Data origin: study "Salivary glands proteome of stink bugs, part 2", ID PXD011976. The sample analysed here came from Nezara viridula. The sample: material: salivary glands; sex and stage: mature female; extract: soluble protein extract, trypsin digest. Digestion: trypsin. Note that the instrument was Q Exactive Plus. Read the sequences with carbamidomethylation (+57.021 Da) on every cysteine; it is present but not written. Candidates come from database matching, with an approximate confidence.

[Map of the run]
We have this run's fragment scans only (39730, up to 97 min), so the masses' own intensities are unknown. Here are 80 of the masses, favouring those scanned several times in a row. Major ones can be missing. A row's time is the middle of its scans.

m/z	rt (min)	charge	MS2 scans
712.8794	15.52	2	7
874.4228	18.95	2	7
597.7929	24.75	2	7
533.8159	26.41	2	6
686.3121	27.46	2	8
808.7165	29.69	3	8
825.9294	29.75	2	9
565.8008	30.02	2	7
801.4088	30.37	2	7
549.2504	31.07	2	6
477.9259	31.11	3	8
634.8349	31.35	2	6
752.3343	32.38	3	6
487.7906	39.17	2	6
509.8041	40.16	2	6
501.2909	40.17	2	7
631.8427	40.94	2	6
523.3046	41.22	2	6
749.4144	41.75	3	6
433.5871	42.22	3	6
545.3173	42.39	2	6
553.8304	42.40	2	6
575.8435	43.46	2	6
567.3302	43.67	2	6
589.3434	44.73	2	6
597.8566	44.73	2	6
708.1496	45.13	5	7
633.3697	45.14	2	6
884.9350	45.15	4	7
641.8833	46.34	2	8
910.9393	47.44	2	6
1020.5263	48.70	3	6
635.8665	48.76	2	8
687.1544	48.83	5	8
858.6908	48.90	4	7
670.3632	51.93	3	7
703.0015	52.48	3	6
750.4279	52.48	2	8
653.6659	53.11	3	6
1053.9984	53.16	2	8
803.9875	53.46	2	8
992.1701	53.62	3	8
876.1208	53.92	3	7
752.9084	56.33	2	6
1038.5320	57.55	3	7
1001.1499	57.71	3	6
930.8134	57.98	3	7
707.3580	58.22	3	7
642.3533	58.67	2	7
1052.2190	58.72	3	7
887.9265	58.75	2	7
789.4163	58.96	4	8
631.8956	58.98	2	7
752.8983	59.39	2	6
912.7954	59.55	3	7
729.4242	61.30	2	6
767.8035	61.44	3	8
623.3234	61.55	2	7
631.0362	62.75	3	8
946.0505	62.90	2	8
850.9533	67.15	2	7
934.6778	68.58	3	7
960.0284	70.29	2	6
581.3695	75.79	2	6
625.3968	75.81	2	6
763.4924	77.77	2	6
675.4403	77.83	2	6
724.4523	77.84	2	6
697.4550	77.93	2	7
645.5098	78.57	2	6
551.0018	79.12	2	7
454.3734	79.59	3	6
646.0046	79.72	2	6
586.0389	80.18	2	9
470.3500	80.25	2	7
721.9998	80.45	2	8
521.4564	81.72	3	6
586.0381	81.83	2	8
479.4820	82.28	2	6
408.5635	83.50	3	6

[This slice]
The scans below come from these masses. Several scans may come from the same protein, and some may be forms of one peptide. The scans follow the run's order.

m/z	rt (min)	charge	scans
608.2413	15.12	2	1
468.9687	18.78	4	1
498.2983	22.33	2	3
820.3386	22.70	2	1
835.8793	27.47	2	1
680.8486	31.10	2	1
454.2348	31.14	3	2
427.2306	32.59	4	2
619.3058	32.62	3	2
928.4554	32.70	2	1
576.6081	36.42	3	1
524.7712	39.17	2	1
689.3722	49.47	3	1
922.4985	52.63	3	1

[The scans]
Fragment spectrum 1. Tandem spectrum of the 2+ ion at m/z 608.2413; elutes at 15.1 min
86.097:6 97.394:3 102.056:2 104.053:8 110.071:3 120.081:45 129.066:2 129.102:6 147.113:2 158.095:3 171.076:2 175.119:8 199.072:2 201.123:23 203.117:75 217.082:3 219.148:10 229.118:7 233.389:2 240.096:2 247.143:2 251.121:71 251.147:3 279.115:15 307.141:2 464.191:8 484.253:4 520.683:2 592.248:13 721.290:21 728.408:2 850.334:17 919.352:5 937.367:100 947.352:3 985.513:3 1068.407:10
Candidates:
#1 FMSEEQCER (confidence 0.99)
Annotation:
175.119 y1
464.191 y3
592.248 y4
721.290 y5
850.334 y6
937.367 y7
1068.407 y8
279.115 b2
919.352 y7-H2O
251.121 a2
199.072 int(SE-H2O)
217.082 int(SE)
102.056 E immonium
104.053 M immonium
120.081 F immonium

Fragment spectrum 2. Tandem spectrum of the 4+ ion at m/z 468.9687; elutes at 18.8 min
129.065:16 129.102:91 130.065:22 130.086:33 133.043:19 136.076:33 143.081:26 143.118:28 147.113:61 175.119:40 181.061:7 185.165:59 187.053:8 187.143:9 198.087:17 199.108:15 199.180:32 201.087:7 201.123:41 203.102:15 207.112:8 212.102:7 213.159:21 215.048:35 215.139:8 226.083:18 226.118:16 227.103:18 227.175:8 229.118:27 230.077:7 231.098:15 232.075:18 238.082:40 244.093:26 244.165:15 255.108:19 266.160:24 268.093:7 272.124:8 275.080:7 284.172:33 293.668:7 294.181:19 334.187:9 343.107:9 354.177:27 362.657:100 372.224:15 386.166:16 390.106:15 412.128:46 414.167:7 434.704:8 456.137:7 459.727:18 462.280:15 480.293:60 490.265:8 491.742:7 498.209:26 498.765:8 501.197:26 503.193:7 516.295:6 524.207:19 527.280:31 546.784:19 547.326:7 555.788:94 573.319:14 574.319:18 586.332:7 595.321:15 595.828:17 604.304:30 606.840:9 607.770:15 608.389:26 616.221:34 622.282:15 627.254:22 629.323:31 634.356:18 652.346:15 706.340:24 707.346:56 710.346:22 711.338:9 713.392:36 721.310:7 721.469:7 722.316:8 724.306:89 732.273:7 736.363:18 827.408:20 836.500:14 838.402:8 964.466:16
Candidates:
#1 AAENDDFGGCDIKPVHK (confidence 0.99)
Annotation:
147.113 y1
284.172 y2
480.293 y4
608.389 y5
721.469 y6
836.500 y7
498.765 y8++
527.280 y9++
555.788 y10++
629.323 y11++
143.081 b2
272.124 b3
386.166 b4
501.197 b5
616.221 b6
129.102 y1-H2O
130.086 y1-NH3
266.160 y2-H2O
462.280 y4-H2O
546.784 y10-H2O++
275.080 int(GGC)
334.187 int(PVH)
390.106 int(GGCD)
133.043 C(cam) immonium

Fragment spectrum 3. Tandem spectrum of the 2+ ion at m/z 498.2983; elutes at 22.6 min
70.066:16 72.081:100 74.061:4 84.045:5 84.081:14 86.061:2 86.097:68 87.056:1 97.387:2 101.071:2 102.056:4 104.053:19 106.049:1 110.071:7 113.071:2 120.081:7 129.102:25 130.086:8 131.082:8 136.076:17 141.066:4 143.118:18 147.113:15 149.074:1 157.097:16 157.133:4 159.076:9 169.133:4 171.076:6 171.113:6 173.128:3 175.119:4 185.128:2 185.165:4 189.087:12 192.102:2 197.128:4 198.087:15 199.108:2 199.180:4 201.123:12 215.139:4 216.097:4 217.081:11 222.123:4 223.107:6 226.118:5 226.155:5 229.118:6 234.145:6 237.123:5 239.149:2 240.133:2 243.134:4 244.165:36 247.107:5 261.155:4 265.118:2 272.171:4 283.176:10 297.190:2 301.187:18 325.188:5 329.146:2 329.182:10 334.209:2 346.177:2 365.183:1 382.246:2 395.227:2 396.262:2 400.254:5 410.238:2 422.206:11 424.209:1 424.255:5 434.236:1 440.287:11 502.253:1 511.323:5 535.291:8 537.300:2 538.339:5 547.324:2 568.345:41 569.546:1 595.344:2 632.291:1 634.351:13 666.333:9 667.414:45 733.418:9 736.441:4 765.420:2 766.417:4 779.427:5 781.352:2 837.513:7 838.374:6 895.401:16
Candidates:
#1 GTGIVGAPVPK (confidence 0.99)
Annotation:
147.113 y1
244.165 y2
440.287 y4
511.323 y5
568.345 y6
667.414 y7
334.209 y7++
837.513 y9
159.076 b2
216.097 b3
329.182 b4
129.102 y1-H2O
130.086 y1-NH3
226.155 y2-H2O
141.066 b2-H2O
198.087 b3-H2O
410.238 b5-H2O
131.082 a2
301.187 a4
143.118 int(GI-CO)
157.097 int(VG)
169.133 int(PV-CO)
171.113 int(GI)
197.128 int(PV)
226.118 int(GAP)
325.188 int(VGAP)
70.066 P immonium
72.081 V immonium
74.061 T immonium
84.081 K-NH3 immonium
86.097 L/I immonium

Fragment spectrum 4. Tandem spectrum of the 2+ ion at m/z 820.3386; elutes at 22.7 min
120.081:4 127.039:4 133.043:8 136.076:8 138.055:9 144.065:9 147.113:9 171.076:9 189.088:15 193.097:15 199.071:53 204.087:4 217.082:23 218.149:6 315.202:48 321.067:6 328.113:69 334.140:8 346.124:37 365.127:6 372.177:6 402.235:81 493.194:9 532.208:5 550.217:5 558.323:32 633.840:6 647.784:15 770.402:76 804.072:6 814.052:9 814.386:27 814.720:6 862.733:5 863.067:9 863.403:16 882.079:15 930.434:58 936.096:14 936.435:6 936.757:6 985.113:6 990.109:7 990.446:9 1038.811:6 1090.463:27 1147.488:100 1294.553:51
Candidates:
#1 DTEFGCCPDGVSPAK (confidence 0.99)
Annotation:
147.113 y1
218.149 y2
315.202 y3
402.235 y4
558.323 y6
770.402 y8
930.434 y9
1090.463 y10
1147.488 y11
1294.553 y12
647.784 y12++
217.082 b2
346.124 b3
493.194 b4
550.217 b5
199.071 b2-H2O
328.113 b3-H2O
532.208 b5-H2O
189.088 a2
321.067 int(CC)
334.140 int(EFG)
365.127 int(FGC)
120.081 F immonium
133.043 C(cam) immonium

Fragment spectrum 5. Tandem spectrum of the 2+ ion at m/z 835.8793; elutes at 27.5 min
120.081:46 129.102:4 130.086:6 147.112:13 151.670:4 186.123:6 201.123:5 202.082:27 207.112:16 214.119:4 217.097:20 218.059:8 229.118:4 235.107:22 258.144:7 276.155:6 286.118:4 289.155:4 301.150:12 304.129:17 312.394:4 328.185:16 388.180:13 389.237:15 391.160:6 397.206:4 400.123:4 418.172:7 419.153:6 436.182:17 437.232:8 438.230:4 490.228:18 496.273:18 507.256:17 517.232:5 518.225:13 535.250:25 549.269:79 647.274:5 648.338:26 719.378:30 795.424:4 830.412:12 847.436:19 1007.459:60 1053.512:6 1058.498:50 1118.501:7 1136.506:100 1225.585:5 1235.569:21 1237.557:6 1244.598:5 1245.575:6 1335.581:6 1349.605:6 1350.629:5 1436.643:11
Candidates:
#1 FSSNVECQAVCLEK (confidence 0.99)
Annotation:
147.112 y1
276.155 y2
389.237 y3
549.269 y4
648.338 y5
719.378 y6
847.436 y7
1007.459 y8
1136.506 y9
1235.569 y10
1349.605 y11
1436.643 y12
235.107 b2
436.182 b4
535.250 b5
129.102 y1-H2O
130.086 y1-NH3
258.144 y2-H2O
830.412 y7-NH3
1118.501 y9-H2O
217.097 b2-H2O
304.129 b3-H2O
418.172 b4-H2O
419.153 b4-NH3
517.232 b5-H2O
518.225 b5-NH3
647.274 b6-NH3
207.112 a2
507.256 a5
186.123 int(NV-CO)
201.123 int(VE-CO)
202.082 int(SN)
214.119 int(NV)
229.118 int(VE)
301.150 int(SNV)
388.180 int(SSNV)
120.081 F immonium

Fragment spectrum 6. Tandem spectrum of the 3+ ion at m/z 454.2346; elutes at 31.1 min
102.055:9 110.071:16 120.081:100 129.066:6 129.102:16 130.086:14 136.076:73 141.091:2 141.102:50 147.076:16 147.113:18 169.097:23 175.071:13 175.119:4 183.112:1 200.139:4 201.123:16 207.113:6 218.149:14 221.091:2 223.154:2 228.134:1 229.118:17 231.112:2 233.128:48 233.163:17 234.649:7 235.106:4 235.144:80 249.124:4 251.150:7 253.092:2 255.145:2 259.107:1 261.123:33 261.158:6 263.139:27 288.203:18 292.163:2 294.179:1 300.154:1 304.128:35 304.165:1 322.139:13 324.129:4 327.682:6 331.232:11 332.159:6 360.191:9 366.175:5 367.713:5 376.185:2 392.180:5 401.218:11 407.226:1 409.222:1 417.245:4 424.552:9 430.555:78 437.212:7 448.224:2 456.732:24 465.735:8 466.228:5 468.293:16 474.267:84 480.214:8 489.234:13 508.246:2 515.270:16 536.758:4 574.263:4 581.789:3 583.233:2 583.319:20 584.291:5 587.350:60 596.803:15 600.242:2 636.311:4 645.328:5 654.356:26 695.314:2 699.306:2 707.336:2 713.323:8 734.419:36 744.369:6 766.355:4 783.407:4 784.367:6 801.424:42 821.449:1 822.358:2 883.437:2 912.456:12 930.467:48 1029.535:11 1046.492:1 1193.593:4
Candidates:
#1 APYVEFADHLAK (confidence 0.99)
Annotation:
147.113 y1
218.149 y2
331.232 y3
468.293 y4
234.649 y4++
583.319 y5
292.163 y5++
654.356 y6
327.682 y6++
801.424 y7
401.218 y7++
930.467 y8
465.735 y8++
1029.535 y9
515.270 y9++
596.803 y10++
645.328 y11++
430.555 y11+++
169.097 b2
332.159 b3
707.336 b6
129.102 y1-H2O
130.086 y1-NH3
200.139 y2-H2O
201.123 y2-NH3
783.407 y7-H2O
912.456 y8-H2O
456.732 y8-H2O++
141.102 a2
304.165 a3
223.154 int(HL-CO)
229.118 int(VE)
233.128 int(PY-CO)
235.144 int(YV-CO)
251.150 int(HL)
253.092 int(DH)
261.123 int(PY)
263.139 int(YV)
324.129 int(ADH)
360.191 int(PYV)
366.175 int(DHL)
376.185 int(VEF)
392.180 int(YVE)
437.212 int(ADHL)
489.234 int(PYVE)
102.055 E immonium
110.071 H immonium
120.081 F immonium
136.076 Y immonium

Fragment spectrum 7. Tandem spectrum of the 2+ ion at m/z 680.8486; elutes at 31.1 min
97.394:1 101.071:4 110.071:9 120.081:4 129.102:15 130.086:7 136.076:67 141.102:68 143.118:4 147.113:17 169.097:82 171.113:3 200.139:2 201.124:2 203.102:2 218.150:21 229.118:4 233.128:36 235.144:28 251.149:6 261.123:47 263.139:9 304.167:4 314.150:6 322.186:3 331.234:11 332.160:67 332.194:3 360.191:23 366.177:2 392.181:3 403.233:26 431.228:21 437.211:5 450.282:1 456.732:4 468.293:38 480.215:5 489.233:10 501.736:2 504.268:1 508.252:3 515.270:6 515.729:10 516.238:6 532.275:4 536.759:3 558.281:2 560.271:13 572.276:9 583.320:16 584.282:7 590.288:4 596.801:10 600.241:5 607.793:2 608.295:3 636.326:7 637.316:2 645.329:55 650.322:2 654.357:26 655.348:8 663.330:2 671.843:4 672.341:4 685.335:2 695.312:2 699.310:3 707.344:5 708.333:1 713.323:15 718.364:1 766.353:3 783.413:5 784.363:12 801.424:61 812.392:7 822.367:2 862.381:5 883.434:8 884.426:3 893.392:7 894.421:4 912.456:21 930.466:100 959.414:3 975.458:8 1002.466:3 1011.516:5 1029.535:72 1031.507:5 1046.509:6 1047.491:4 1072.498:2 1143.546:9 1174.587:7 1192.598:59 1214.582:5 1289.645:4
Same neutral mass as scan 6, in a different charge state and at about the same time. Shared peaks include that scan's y5, y6, y7, y8, y9, y9++, y10++ and y11++.
Candidates:
#1 APYVEFADHLAK (confidence 0.99)
Annotation:
147.113 y1
218.150 y2
331.234 y3
468.293 y4
583.320 y5
654.357 y6
801.424 y7
930.466 y8
1029.535 y9
515.270 y9++
1192.598 y10
596.801 y10++
1289.645 y11
645.329 y11++
169.097 b2
332.160 b3
431.228 b4
560.271 b5
707.344 b6
515.729 b9++
1143.546 b10
572.276 b10++
1214.582 b11
607.793 b11++
129.102 y1-H2O
130.086 y1-NH3
200.139 y2-H2O
201.124 y2-NH3
450.282 y4-H2O
783.413 y7-H2O
912.456 y8-H2O
456.732 y8-H2O++
1011.516 y9-H2O
1174.587 y10-H2O
636.326 y11-H2O++
314.150 b3-H2O
141.102 a2
304.167 a3
403.233 a4
532.275 a5
671.843 prec-H2O++
229.118 int(VE)
233.128 int(PY-CO)
235.144 int(YV-CO)
251.149 int(HL)
261.123 int(PY)
263.139 int(YV)
322.186 int(HLA)
360.191 int(PYV)
366.177 int(DHL)
392.181 int(YVE)
437.211 int(ADHL)
489.233 int(PYVE)
110.071 H immonium
120.081 F immonium
136.076 Y immonium
672.341 prec-H2O++ M+1

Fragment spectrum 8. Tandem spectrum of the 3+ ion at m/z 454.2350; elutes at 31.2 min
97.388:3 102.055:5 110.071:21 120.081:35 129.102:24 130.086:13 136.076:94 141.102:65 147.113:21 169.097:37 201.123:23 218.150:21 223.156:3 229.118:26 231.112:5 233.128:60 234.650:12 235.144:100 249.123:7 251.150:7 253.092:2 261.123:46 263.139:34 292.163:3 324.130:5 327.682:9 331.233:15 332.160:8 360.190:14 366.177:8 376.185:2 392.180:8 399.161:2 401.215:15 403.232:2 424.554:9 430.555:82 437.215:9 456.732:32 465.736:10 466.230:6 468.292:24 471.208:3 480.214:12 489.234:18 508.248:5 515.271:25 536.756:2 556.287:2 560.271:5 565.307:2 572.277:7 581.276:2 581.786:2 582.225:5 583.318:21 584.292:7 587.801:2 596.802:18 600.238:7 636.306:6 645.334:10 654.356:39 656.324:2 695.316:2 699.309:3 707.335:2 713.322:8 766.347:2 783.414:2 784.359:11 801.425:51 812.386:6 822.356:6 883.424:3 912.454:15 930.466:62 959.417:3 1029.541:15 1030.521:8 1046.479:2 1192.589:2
The same neutral mass as scan 7, in a different charge state and at about the same time. Shared peaks include that scan's y6, y7, y8, y9, y9++, y10, y10++ and y11++.
Candidates:
#1 APYVEFADHLAK (confidence 0.99)
Annotation:
147.113 y1
218.150 y2
331.233 y3
468.292 y4
234.650 y4++
583.318 y5
292.163 y5++
654.356 y6
327.682 y6++
801.425 y7
401.215 y7++
930.466 y8
465.736 y8++
1029.541 y9
515.271 y9++
1192.589 y10
596.802 y10++
645.334 y11++
430.555 y11+++
169.097 b2
332.160 b3
560.271 b5
707.335 b6
572.277 b10++
129.102 y1-H2O
130.086 y1-NH3
201.123 y2-NH3
565.307 y5-H2O
783.414 y7-H2O
912.454 y8-H2O
456.732 y8-H2O++
587.801 y10-H2O++
141.102 a2
223.156 int(HL-CO)
229.118 int(VE)
233.128 int(PY-CO)
235.144 int(YV-CO)
251.150 int(HL)
253.092 int(DH)
261.123 int(PY)
263.139 int(YV)
324.130 int(ADH)
360.190 int(PYV)
366.177 int(DHL)
376.185 int(VEF)
392.180 int(YVE)
437.215 int(ADHL)
489.234 int(PYVE)
636.306 int(PYVEF)
102.055 E immonium
110.071 H immonium
120.081 F immonium
136.076 Y immonium

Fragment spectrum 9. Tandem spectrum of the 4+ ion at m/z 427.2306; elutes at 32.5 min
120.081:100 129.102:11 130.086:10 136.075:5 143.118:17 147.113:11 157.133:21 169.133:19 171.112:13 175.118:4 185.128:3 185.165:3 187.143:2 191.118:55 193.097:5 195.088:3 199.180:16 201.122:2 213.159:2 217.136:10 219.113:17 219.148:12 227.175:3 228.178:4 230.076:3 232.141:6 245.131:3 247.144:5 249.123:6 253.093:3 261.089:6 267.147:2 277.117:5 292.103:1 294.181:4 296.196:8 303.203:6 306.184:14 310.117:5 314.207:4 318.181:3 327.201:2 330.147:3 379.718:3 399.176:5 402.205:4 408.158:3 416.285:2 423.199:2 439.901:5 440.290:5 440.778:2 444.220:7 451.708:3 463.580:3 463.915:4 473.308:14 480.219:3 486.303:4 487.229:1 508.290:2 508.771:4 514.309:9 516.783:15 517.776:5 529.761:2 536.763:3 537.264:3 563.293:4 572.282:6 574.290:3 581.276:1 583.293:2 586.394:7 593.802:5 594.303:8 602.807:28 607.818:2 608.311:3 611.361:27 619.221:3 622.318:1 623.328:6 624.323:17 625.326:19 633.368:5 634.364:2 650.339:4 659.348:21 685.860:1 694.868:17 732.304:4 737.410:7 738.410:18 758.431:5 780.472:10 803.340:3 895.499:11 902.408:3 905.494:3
Candidates:
#1 AFVAIGDHN(+0.98)GHIGLGVK (confidence 0.99)
Annotation:
147.113 y1
303.203 y3
416.285 y4
473.308 y5
586.394 y6
780.472 y8
895.499 y9
516.783 y10++
602.807 y12++
402.205 y12+++
659.348 y13++
439.901 y13+++
694.868 y14++
463.580 y14+++
219.113 b2
318.181 b3
129.102 y1-H2O
130.086 y1-NH3
593.802 y12-H2O++
650.339 y13-H2O++
685.860 y14-H2O++
191.118 a2
143.118 int(VA-CO)
157.133 int(AI-CO)
171.112 int(VA)
185.128 int(AI)
195.088 int(GH)
219.148 int(FV-CO)
247.144 int(FV)
253.093 int(DH)
310.117 int(GDH)
327.201 int(GLGV)
423.199 int(IGDH)
120.081 F immonium
463.915 y14+++ M+1
594.303 y12-H2O++ M+1

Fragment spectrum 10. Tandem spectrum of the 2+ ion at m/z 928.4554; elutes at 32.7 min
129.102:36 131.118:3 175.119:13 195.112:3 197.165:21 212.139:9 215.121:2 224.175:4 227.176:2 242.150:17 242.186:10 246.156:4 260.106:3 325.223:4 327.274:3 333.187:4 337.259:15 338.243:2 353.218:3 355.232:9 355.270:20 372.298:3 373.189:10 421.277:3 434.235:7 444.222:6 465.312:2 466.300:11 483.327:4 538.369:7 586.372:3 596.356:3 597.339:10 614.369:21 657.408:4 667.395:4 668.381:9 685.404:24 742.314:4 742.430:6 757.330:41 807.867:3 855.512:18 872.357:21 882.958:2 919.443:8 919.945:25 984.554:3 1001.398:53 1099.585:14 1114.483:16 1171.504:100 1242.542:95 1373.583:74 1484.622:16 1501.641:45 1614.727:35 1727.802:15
Candidates:
#1 KLLQMAGIEDCYTSAR (confidence 0.99)
Annotation:
175.119 y1
246.156 y2
333.187 y3
434.235 y4
757.330 y6
872.357 y7
1001.398 y8
1114.483 y9
1171.504 y10
1242.542 y11
1373.583 y12
1501.641 y13
1614.727 y14
807.867 y14++
1727.802 y15
242.186 b2
355.270 b3
483.327 b4
614.369 b5
685.404 b6
742.430 b7
855.512 b8
984.554 b9
1099.585 b10
1484.622 y13-NH3
742.314 y13-H2O++
224.175 b2-H2O
337.259 b3-H2O
338.243 b3-NH3
466.300 b4-NH3
596.356 b5-H2O
597.339 b5-NH3
667.395 b6-H2O
668.381 b6-NH3
327.274 a3
586.372 a5
657.408 a6
919.443 prec-H2O++
919.945 prec-NH3++
227.176 int(LL)
242.150 int(LQ)
260.106 int(QM)
355.232 int(LLQ)
373.189 int(LQM)

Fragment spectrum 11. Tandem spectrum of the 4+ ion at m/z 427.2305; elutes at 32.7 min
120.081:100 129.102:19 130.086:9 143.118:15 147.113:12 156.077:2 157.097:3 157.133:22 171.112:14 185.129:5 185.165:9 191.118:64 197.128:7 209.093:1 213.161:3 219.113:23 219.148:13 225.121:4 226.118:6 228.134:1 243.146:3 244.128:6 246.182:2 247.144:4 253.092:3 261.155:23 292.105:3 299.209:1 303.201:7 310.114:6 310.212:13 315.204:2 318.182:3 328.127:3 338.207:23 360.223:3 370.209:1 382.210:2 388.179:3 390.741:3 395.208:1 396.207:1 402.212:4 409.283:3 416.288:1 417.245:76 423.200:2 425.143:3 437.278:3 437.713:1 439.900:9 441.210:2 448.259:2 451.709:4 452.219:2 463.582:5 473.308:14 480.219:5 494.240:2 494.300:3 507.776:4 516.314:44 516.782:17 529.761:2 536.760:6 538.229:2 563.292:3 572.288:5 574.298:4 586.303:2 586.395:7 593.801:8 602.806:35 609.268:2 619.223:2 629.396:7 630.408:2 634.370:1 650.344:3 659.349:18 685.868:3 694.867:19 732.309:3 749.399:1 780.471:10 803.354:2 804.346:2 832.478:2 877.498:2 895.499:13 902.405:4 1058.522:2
The same precursor as scan 9 and at about the same time. Shared peaks include that scan's y9, y10++, y12++, y12+++, y13++, y13+++, y14++ and y14+++.
Candidates:
#1 AFVAIGDHN(+0.98)GHIGLGVK (confidence 0.99)
Annotation:
147.113 y1
246.182 y2
303.201 y3
416.288 y4
473.308 y5
586.395 y6
780.471 y8
390.741 y8++
895.499 y9
448.259 y9++
516.782 y10++
574.298 y11++
602.806 y12++
402.212 y12+++
659.349 y13++
439.900 y13+++
694.867 y14++
463.582 y14+++
219.113 b2
318.182 b3
129.102 y1-H2O
130.086 y1-NH3
593.801 y12-H2O++
650.344 y13-H2O++
685.868 y14-H2O++
191.118 a2
143.118 int(VA-CO)
157.097 int(GV)
157.133 int(AI-CO)
171.112 int(VA)
185.129 int(AI)
219.148 int(FV-CO)
228.134 int(GLG)
247.144 int(FV)
253.092 int(DH)
310.114 int(GDH)
423.200 int(IGDH)
425.143 int(GDHN(+0.98))
120.081 F immonium

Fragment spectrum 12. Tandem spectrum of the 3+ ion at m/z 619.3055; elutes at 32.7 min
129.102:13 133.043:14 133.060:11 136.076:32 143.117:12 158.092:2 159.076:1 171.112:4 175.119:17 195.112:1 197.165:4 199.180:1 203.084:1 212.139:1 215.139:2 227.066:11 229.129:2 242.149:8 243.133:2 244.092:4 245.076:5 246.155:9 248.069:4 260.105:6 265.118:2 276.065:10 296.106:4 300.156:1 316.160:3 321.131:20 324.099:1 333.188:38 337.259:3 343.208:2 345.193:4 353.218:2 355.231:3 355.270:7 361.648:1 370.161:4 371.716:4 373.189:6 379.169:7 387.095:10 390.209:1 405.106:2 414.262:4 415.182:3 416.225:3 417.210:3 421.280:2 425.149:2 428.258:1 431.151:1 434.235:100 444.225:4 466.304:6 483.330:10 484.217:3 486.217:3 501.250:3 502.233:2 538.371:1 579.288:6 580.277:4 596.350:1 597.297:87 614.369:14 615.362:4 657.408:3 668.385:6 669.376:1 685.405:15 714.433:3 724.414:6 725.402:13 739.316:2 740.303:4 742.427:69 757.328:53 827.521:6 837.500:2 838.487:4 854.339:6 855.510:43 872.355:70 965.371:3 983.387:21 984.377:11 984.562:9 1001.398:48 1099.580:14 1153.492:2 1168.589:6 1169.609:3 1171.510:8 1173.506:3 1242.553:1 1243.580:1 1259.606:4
The same neutral mass as scan 10, in a different charge state and at about the same time. Recurring here: scan 10's y1, y2, y3, y4, y6, y7, y8 and y10.
Candidates:
#1 KLLQMAGIEDCYTSAR (confidence 0.99)
Annotation:
175.119 y1
246.155 y2
333.188 y3
434.235 y4
597.297 y5
757.328 y6
379.169 y6++
872.355 y7
1001.398 y8
1171.510 y10
355.270 b3
483.330 b4
614.369 b5
685.405 b6
343.208 b6++
742.427 b7
371.716 b7++
855.510 b8
428.258 b8++
984.562 b9
1099.580 b10
1259.606 b11
158.092 y1-NH3
229.129 y2-NH3
316.160 y3-NH3
416.225 y4-H2O
417.210 y4-NH3
579.288 y5-H2O
580.277 y5-NH3
739.316 y6-H2O
740.303 y6-NH3
370.161 y6-H2O++
854.339 y7-H2O
983.387 y8-H2O
984.377 y8-NH3
1153.492 y10-H2O
337.259 b3-H2O
466.304 b4-NH3
668.385 b6-NH3
724.414 b7-H2O
725.402 b7-NH3
837.500 b8-H2O
838.487 b8-NH3
657.408 a6
714.433 a7
827.521 a8
143.117 int(GI-CO)
159.076 int(SA)
171.112 int(GI)
203.084 int(MA)
215.139 int(IE-CO)
227.066 int(ED-H2O)
242.149 int(LQ)
243.133 int(IE)
245.076 int(ED)
248.069 int(DC-CO)
260.105 int(QM)
265.118 int(YT)
276.065 int(DC)
296.106 int(CY-CO)
300.156 int(GIE)
324.099 int(CY)
355.231 int(LLQ)
373.189 int(LQM)
387.095 int(EDC-H2O)
405.106 int(EDC)
415.182 int(GIED)
425.149 int(CYT)
444.225 int(LQMA)
133.043 C(cam) immonium
136.076 Y immonium

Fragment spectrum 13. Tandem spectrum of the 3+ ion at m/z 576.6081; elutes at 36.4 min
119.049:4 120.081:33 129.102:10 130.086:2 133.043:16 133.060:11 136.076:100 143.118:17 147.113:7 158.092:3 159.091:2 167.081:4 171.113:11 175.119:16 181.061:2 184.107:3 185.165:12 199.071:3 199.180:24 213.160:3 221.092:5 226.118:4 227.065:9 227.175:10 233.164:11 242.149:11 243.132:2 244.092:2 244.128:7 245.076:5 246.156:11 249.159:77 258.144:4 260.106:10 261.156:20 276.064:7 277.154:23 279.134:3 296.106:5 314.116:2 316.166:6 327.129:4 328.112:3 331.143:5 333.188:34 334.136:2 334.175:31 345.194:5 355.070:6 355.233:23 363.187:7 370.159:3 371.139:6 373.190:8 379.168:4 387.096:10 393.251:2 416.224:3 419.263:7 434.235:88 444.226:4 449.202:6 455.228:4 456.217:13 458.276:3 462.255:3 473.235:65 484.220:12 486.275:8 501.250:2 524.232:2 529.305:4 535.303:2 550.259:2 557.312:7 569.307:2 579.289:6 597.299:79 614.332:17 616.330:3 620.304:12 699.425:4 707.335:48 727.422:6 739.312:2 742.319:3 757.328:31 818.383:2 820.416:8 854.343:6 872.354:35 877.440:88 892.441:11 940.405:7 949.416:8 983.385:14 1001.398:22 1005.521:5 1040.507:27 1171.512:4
Compared with scan 12, this peptide measures about 128.09 Da lighter. Recurring here: scan 12's y3, y4, y5, y6, y6++, y7, y8 and y10. Moved by the same mass: that scan's b3 to 227.175 (b2 here), b4 to 355.233 (b3 here), b5 to 486.275 (b4 here), b6 to 557.312 (b5 here), b7 to 614.332 (b6 here).
Candidates:
#1 LLQMAGIEDCYTSAR (confidence 0.99)
Annotation:
175.119 y1
246.156 y2
333.188 y3
434.235 y4
597.299 y5
757.328 y6
379.168 y6++
872.354 y7
1001.398 y8
1171.512 y10
227.175 b2
355.233 b3
486.275 b4
557.312 b5
614.332 b6
727.422 b7
158.092 y1-NH3
416.224 y4-H2O
579.289 y5-H2O
739.312 y6-H2O
370.159 y6-H2O++
854.343 y7-H2O
983.385 y8-H2O
742.319 y13-H2O++
199.180 a2
458.276 a4
699.425 a7
143.118 int(GI-CO)
171.113 int(GI)
227.065 int(ED-H2O)
242.149 int(LQ)
243.132 int(IE)
245.076 int(ED)
260.106 int(QM)
276.064 int(DC)
331.143 int(QMA)
373.190 int(LQM)
444.226 int(LQMA)
133.043 C(cam) immonium
136.076 Y immonium
Probably mixed in: IYGISFPDNK (2+, m/z 577.30): y1 147.113, y2 261.156, b2 277.154, b3 334.175, y4 473.235, y5 620.304, y6 707.335, y7 820.416, y8 877.440, y9 1040.507

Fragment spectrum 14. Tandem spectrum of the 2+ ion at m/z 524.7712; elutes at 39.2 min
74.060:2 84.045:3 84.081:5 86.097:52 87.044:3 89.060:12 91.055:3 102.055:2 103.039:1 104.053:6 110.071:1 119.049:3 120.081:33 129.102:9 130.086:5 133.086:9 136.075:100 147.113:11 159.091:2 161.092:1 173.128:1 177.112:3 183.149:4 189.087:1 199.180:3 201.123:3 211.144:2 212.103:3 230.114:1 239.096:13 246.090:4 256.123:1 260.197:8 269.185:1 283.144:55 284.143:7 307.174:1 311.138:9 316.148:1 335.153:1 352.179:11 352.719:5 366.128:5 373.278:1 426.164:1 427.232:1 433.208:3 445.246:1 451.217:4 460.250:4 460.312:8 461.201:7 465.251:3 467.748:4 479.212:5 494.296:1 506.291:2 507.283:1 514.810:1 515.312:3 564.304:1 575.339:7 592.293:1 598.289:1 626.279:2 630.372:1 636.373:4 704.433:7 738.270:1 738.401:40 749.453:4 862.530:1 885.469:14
Candidates:
#1 YFYDSLIK (confidence 0.99)
Annotation:
147.113 y1
260.197 y2
373.278 y3
460.312 y4
575.339 y5
738.401 y6
885.469 y7
311.138 b2
129.102 y1-H2O
130.086 y1-NH3
283.144 a2
173.128 int(SL-CO)
201.123 int(SL)
316.148 int(DSL)
366.128 int(YDS)
426.164 int(FYD)
479.212 int(YDSL)
84.081 K-NH3 immonium
86.097 L/I immonium
120.081 F immonium
136.075 Y immonium

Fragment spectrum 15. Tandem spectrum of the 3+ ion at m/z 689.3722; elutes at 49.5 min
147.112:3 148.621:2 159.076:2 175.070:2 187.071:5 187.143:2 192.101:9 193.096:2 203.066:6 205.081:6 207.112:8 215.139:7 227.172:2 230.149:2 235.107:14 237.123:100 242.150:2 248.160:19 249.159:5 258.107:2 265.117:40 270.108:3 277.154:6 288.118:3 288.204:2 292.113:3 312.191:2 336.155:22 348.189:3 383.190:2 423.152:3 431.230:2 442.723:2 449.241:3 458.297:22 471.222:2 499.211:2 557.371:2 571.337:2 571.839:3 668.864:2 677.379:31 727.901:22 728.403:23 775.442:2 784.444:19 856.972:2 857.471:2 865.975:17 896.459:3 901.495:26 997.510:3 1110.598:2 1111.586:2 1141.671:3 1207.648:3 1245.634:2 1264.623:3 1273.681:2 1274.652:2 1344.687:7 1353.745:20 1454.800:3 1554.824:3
Candidates:
#1 TYAYLTPDLWREVPLTK (confidence 0.99)
Annotation:
147.112 y1
248.160 y2
458.297 y4
1141.671 y9
571.337 y9++
1353.745 y11
677.379 y11++
1454.800 y12
727.901 y12++
784.444 y13++
865.975 y14++
901.495 y15++
265.117 b2
336.155 b3
230.149 y2-H2O
668.864 y11-NH3++
775.442 y13-H2O++
856.972 y14-H2O++
237.123 a2
187.143 int(LT-CO)
207.112 int(YA-CO)
215.139 int(LT)
235.107 int(YA)
249.159 int(YL-CO)
277.154 int(YL)
312.191 int(LTP)
348.189 int(AYL)
449.241 int(AYLT)
571.839 y9++ M+1
728.403 y12++ M+1
857.471 y14-H2O++ M+1

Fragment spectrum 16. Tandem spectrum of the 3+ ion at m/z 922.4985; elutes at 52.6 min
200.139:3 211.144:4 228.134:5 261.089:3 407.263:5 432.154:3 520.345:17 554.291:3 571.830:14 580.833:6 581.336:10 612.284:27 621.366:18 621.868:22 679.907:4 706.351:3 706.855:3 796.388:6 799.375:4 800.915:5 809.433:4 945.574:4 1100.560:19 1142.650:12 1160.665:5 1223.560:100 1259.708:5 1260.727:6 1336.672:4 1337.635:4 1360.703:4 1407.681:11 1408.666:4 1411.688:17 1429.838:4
Candidates:
#1 LPPVLPQSIQSVVALPSDQSTGFQTR (confidence 0.90)
Annotation:
796.388 y7
1223.560 y11
612.284 y11++
1407.681 y13
211.144 b2
407.263 b4
520.345 b5
945.574 b9
1160.665 b11
1429.838 b14
1142.650 b11-H2O
554.291 int(PQSIQ)

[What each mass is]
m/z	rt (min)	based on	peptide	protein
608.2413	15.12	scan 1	FMSEEQCER	Papilin (A0A9P0HCF2)
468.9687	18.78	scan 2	AAENDDFGGCDIKPVHK	Papilin (A0A9P0HCF2)
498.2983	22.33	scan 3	GTGIVGAPVPK	Small ribosomal subunit protein uS5 (A0A9P0MK10)
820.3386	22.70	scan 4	DTEFGCCPDGVSPAK	Papilin (A0A9P0HCF2)
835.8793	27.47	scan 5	FSSNVECQAVCLEK	Papilin (A0A9P0HCF2)
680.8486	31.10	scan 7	APYVEFADHLAK	Small ribosomal subunit protein uS5 (A0A9P0MK10)
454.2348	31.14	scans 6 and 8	APYVEFADHLAK	Small ribosomal subunit protein uS5 (A0A9P0MK10)
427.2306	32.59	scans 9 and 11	AFVAIGDHN(+0.98)GHIGLGVK	Small ribosomal subunit protein uS5 (A0A9P0MK10)
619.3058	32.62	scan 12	KLLQMAGIEDCYTSAR	Small ribosomal subunit protein uS5 (A0A9P0MK10)
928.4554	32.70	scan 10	KLLQMAGIEDCYTSAR	Small ribosomal subunit protein uS5 (A0A9P0MK10)
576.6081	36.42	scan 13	LLQMAGIEDCYTSAR	Small ribosomal subunit protein uS5 (A0A9P0MK10)
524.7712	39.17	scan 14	YFYDSLIK	Papilin (A0A9P0HCF2)
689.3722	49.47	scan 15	TYAYLTPDLWREVPLTK	Small ribosomal subunit protein uS5 (A0A9P0MK10)
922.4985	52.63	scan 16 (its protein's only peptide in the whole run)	LPPVLPQSIQSVVALPSDQSTGFQTR	RNA-binding protein 26 (A0A9P0MK13) (rests on one peptide)

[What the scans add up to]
- Scans 1, 2, 4, 5 and 14: 5 peptides of Papilin (NEZAVI_LOCUS8864, A0A9P0HCF2). These scans cover residues 1266-1280, 1612-1628, 1887-1894, 2104-2112 and 2163-2176 of its 2802 residues.
- Scans 3, 6, 7, 8, 9, 10, 11, 12, 13 and 15: 6 peptides of Small ribosomal subunit protein uS5 (NEZAVI_LOCUS8992, A0A9P0MK10). These scans cover residues 114-130, 189-215 and 235-263 of its 275 residues.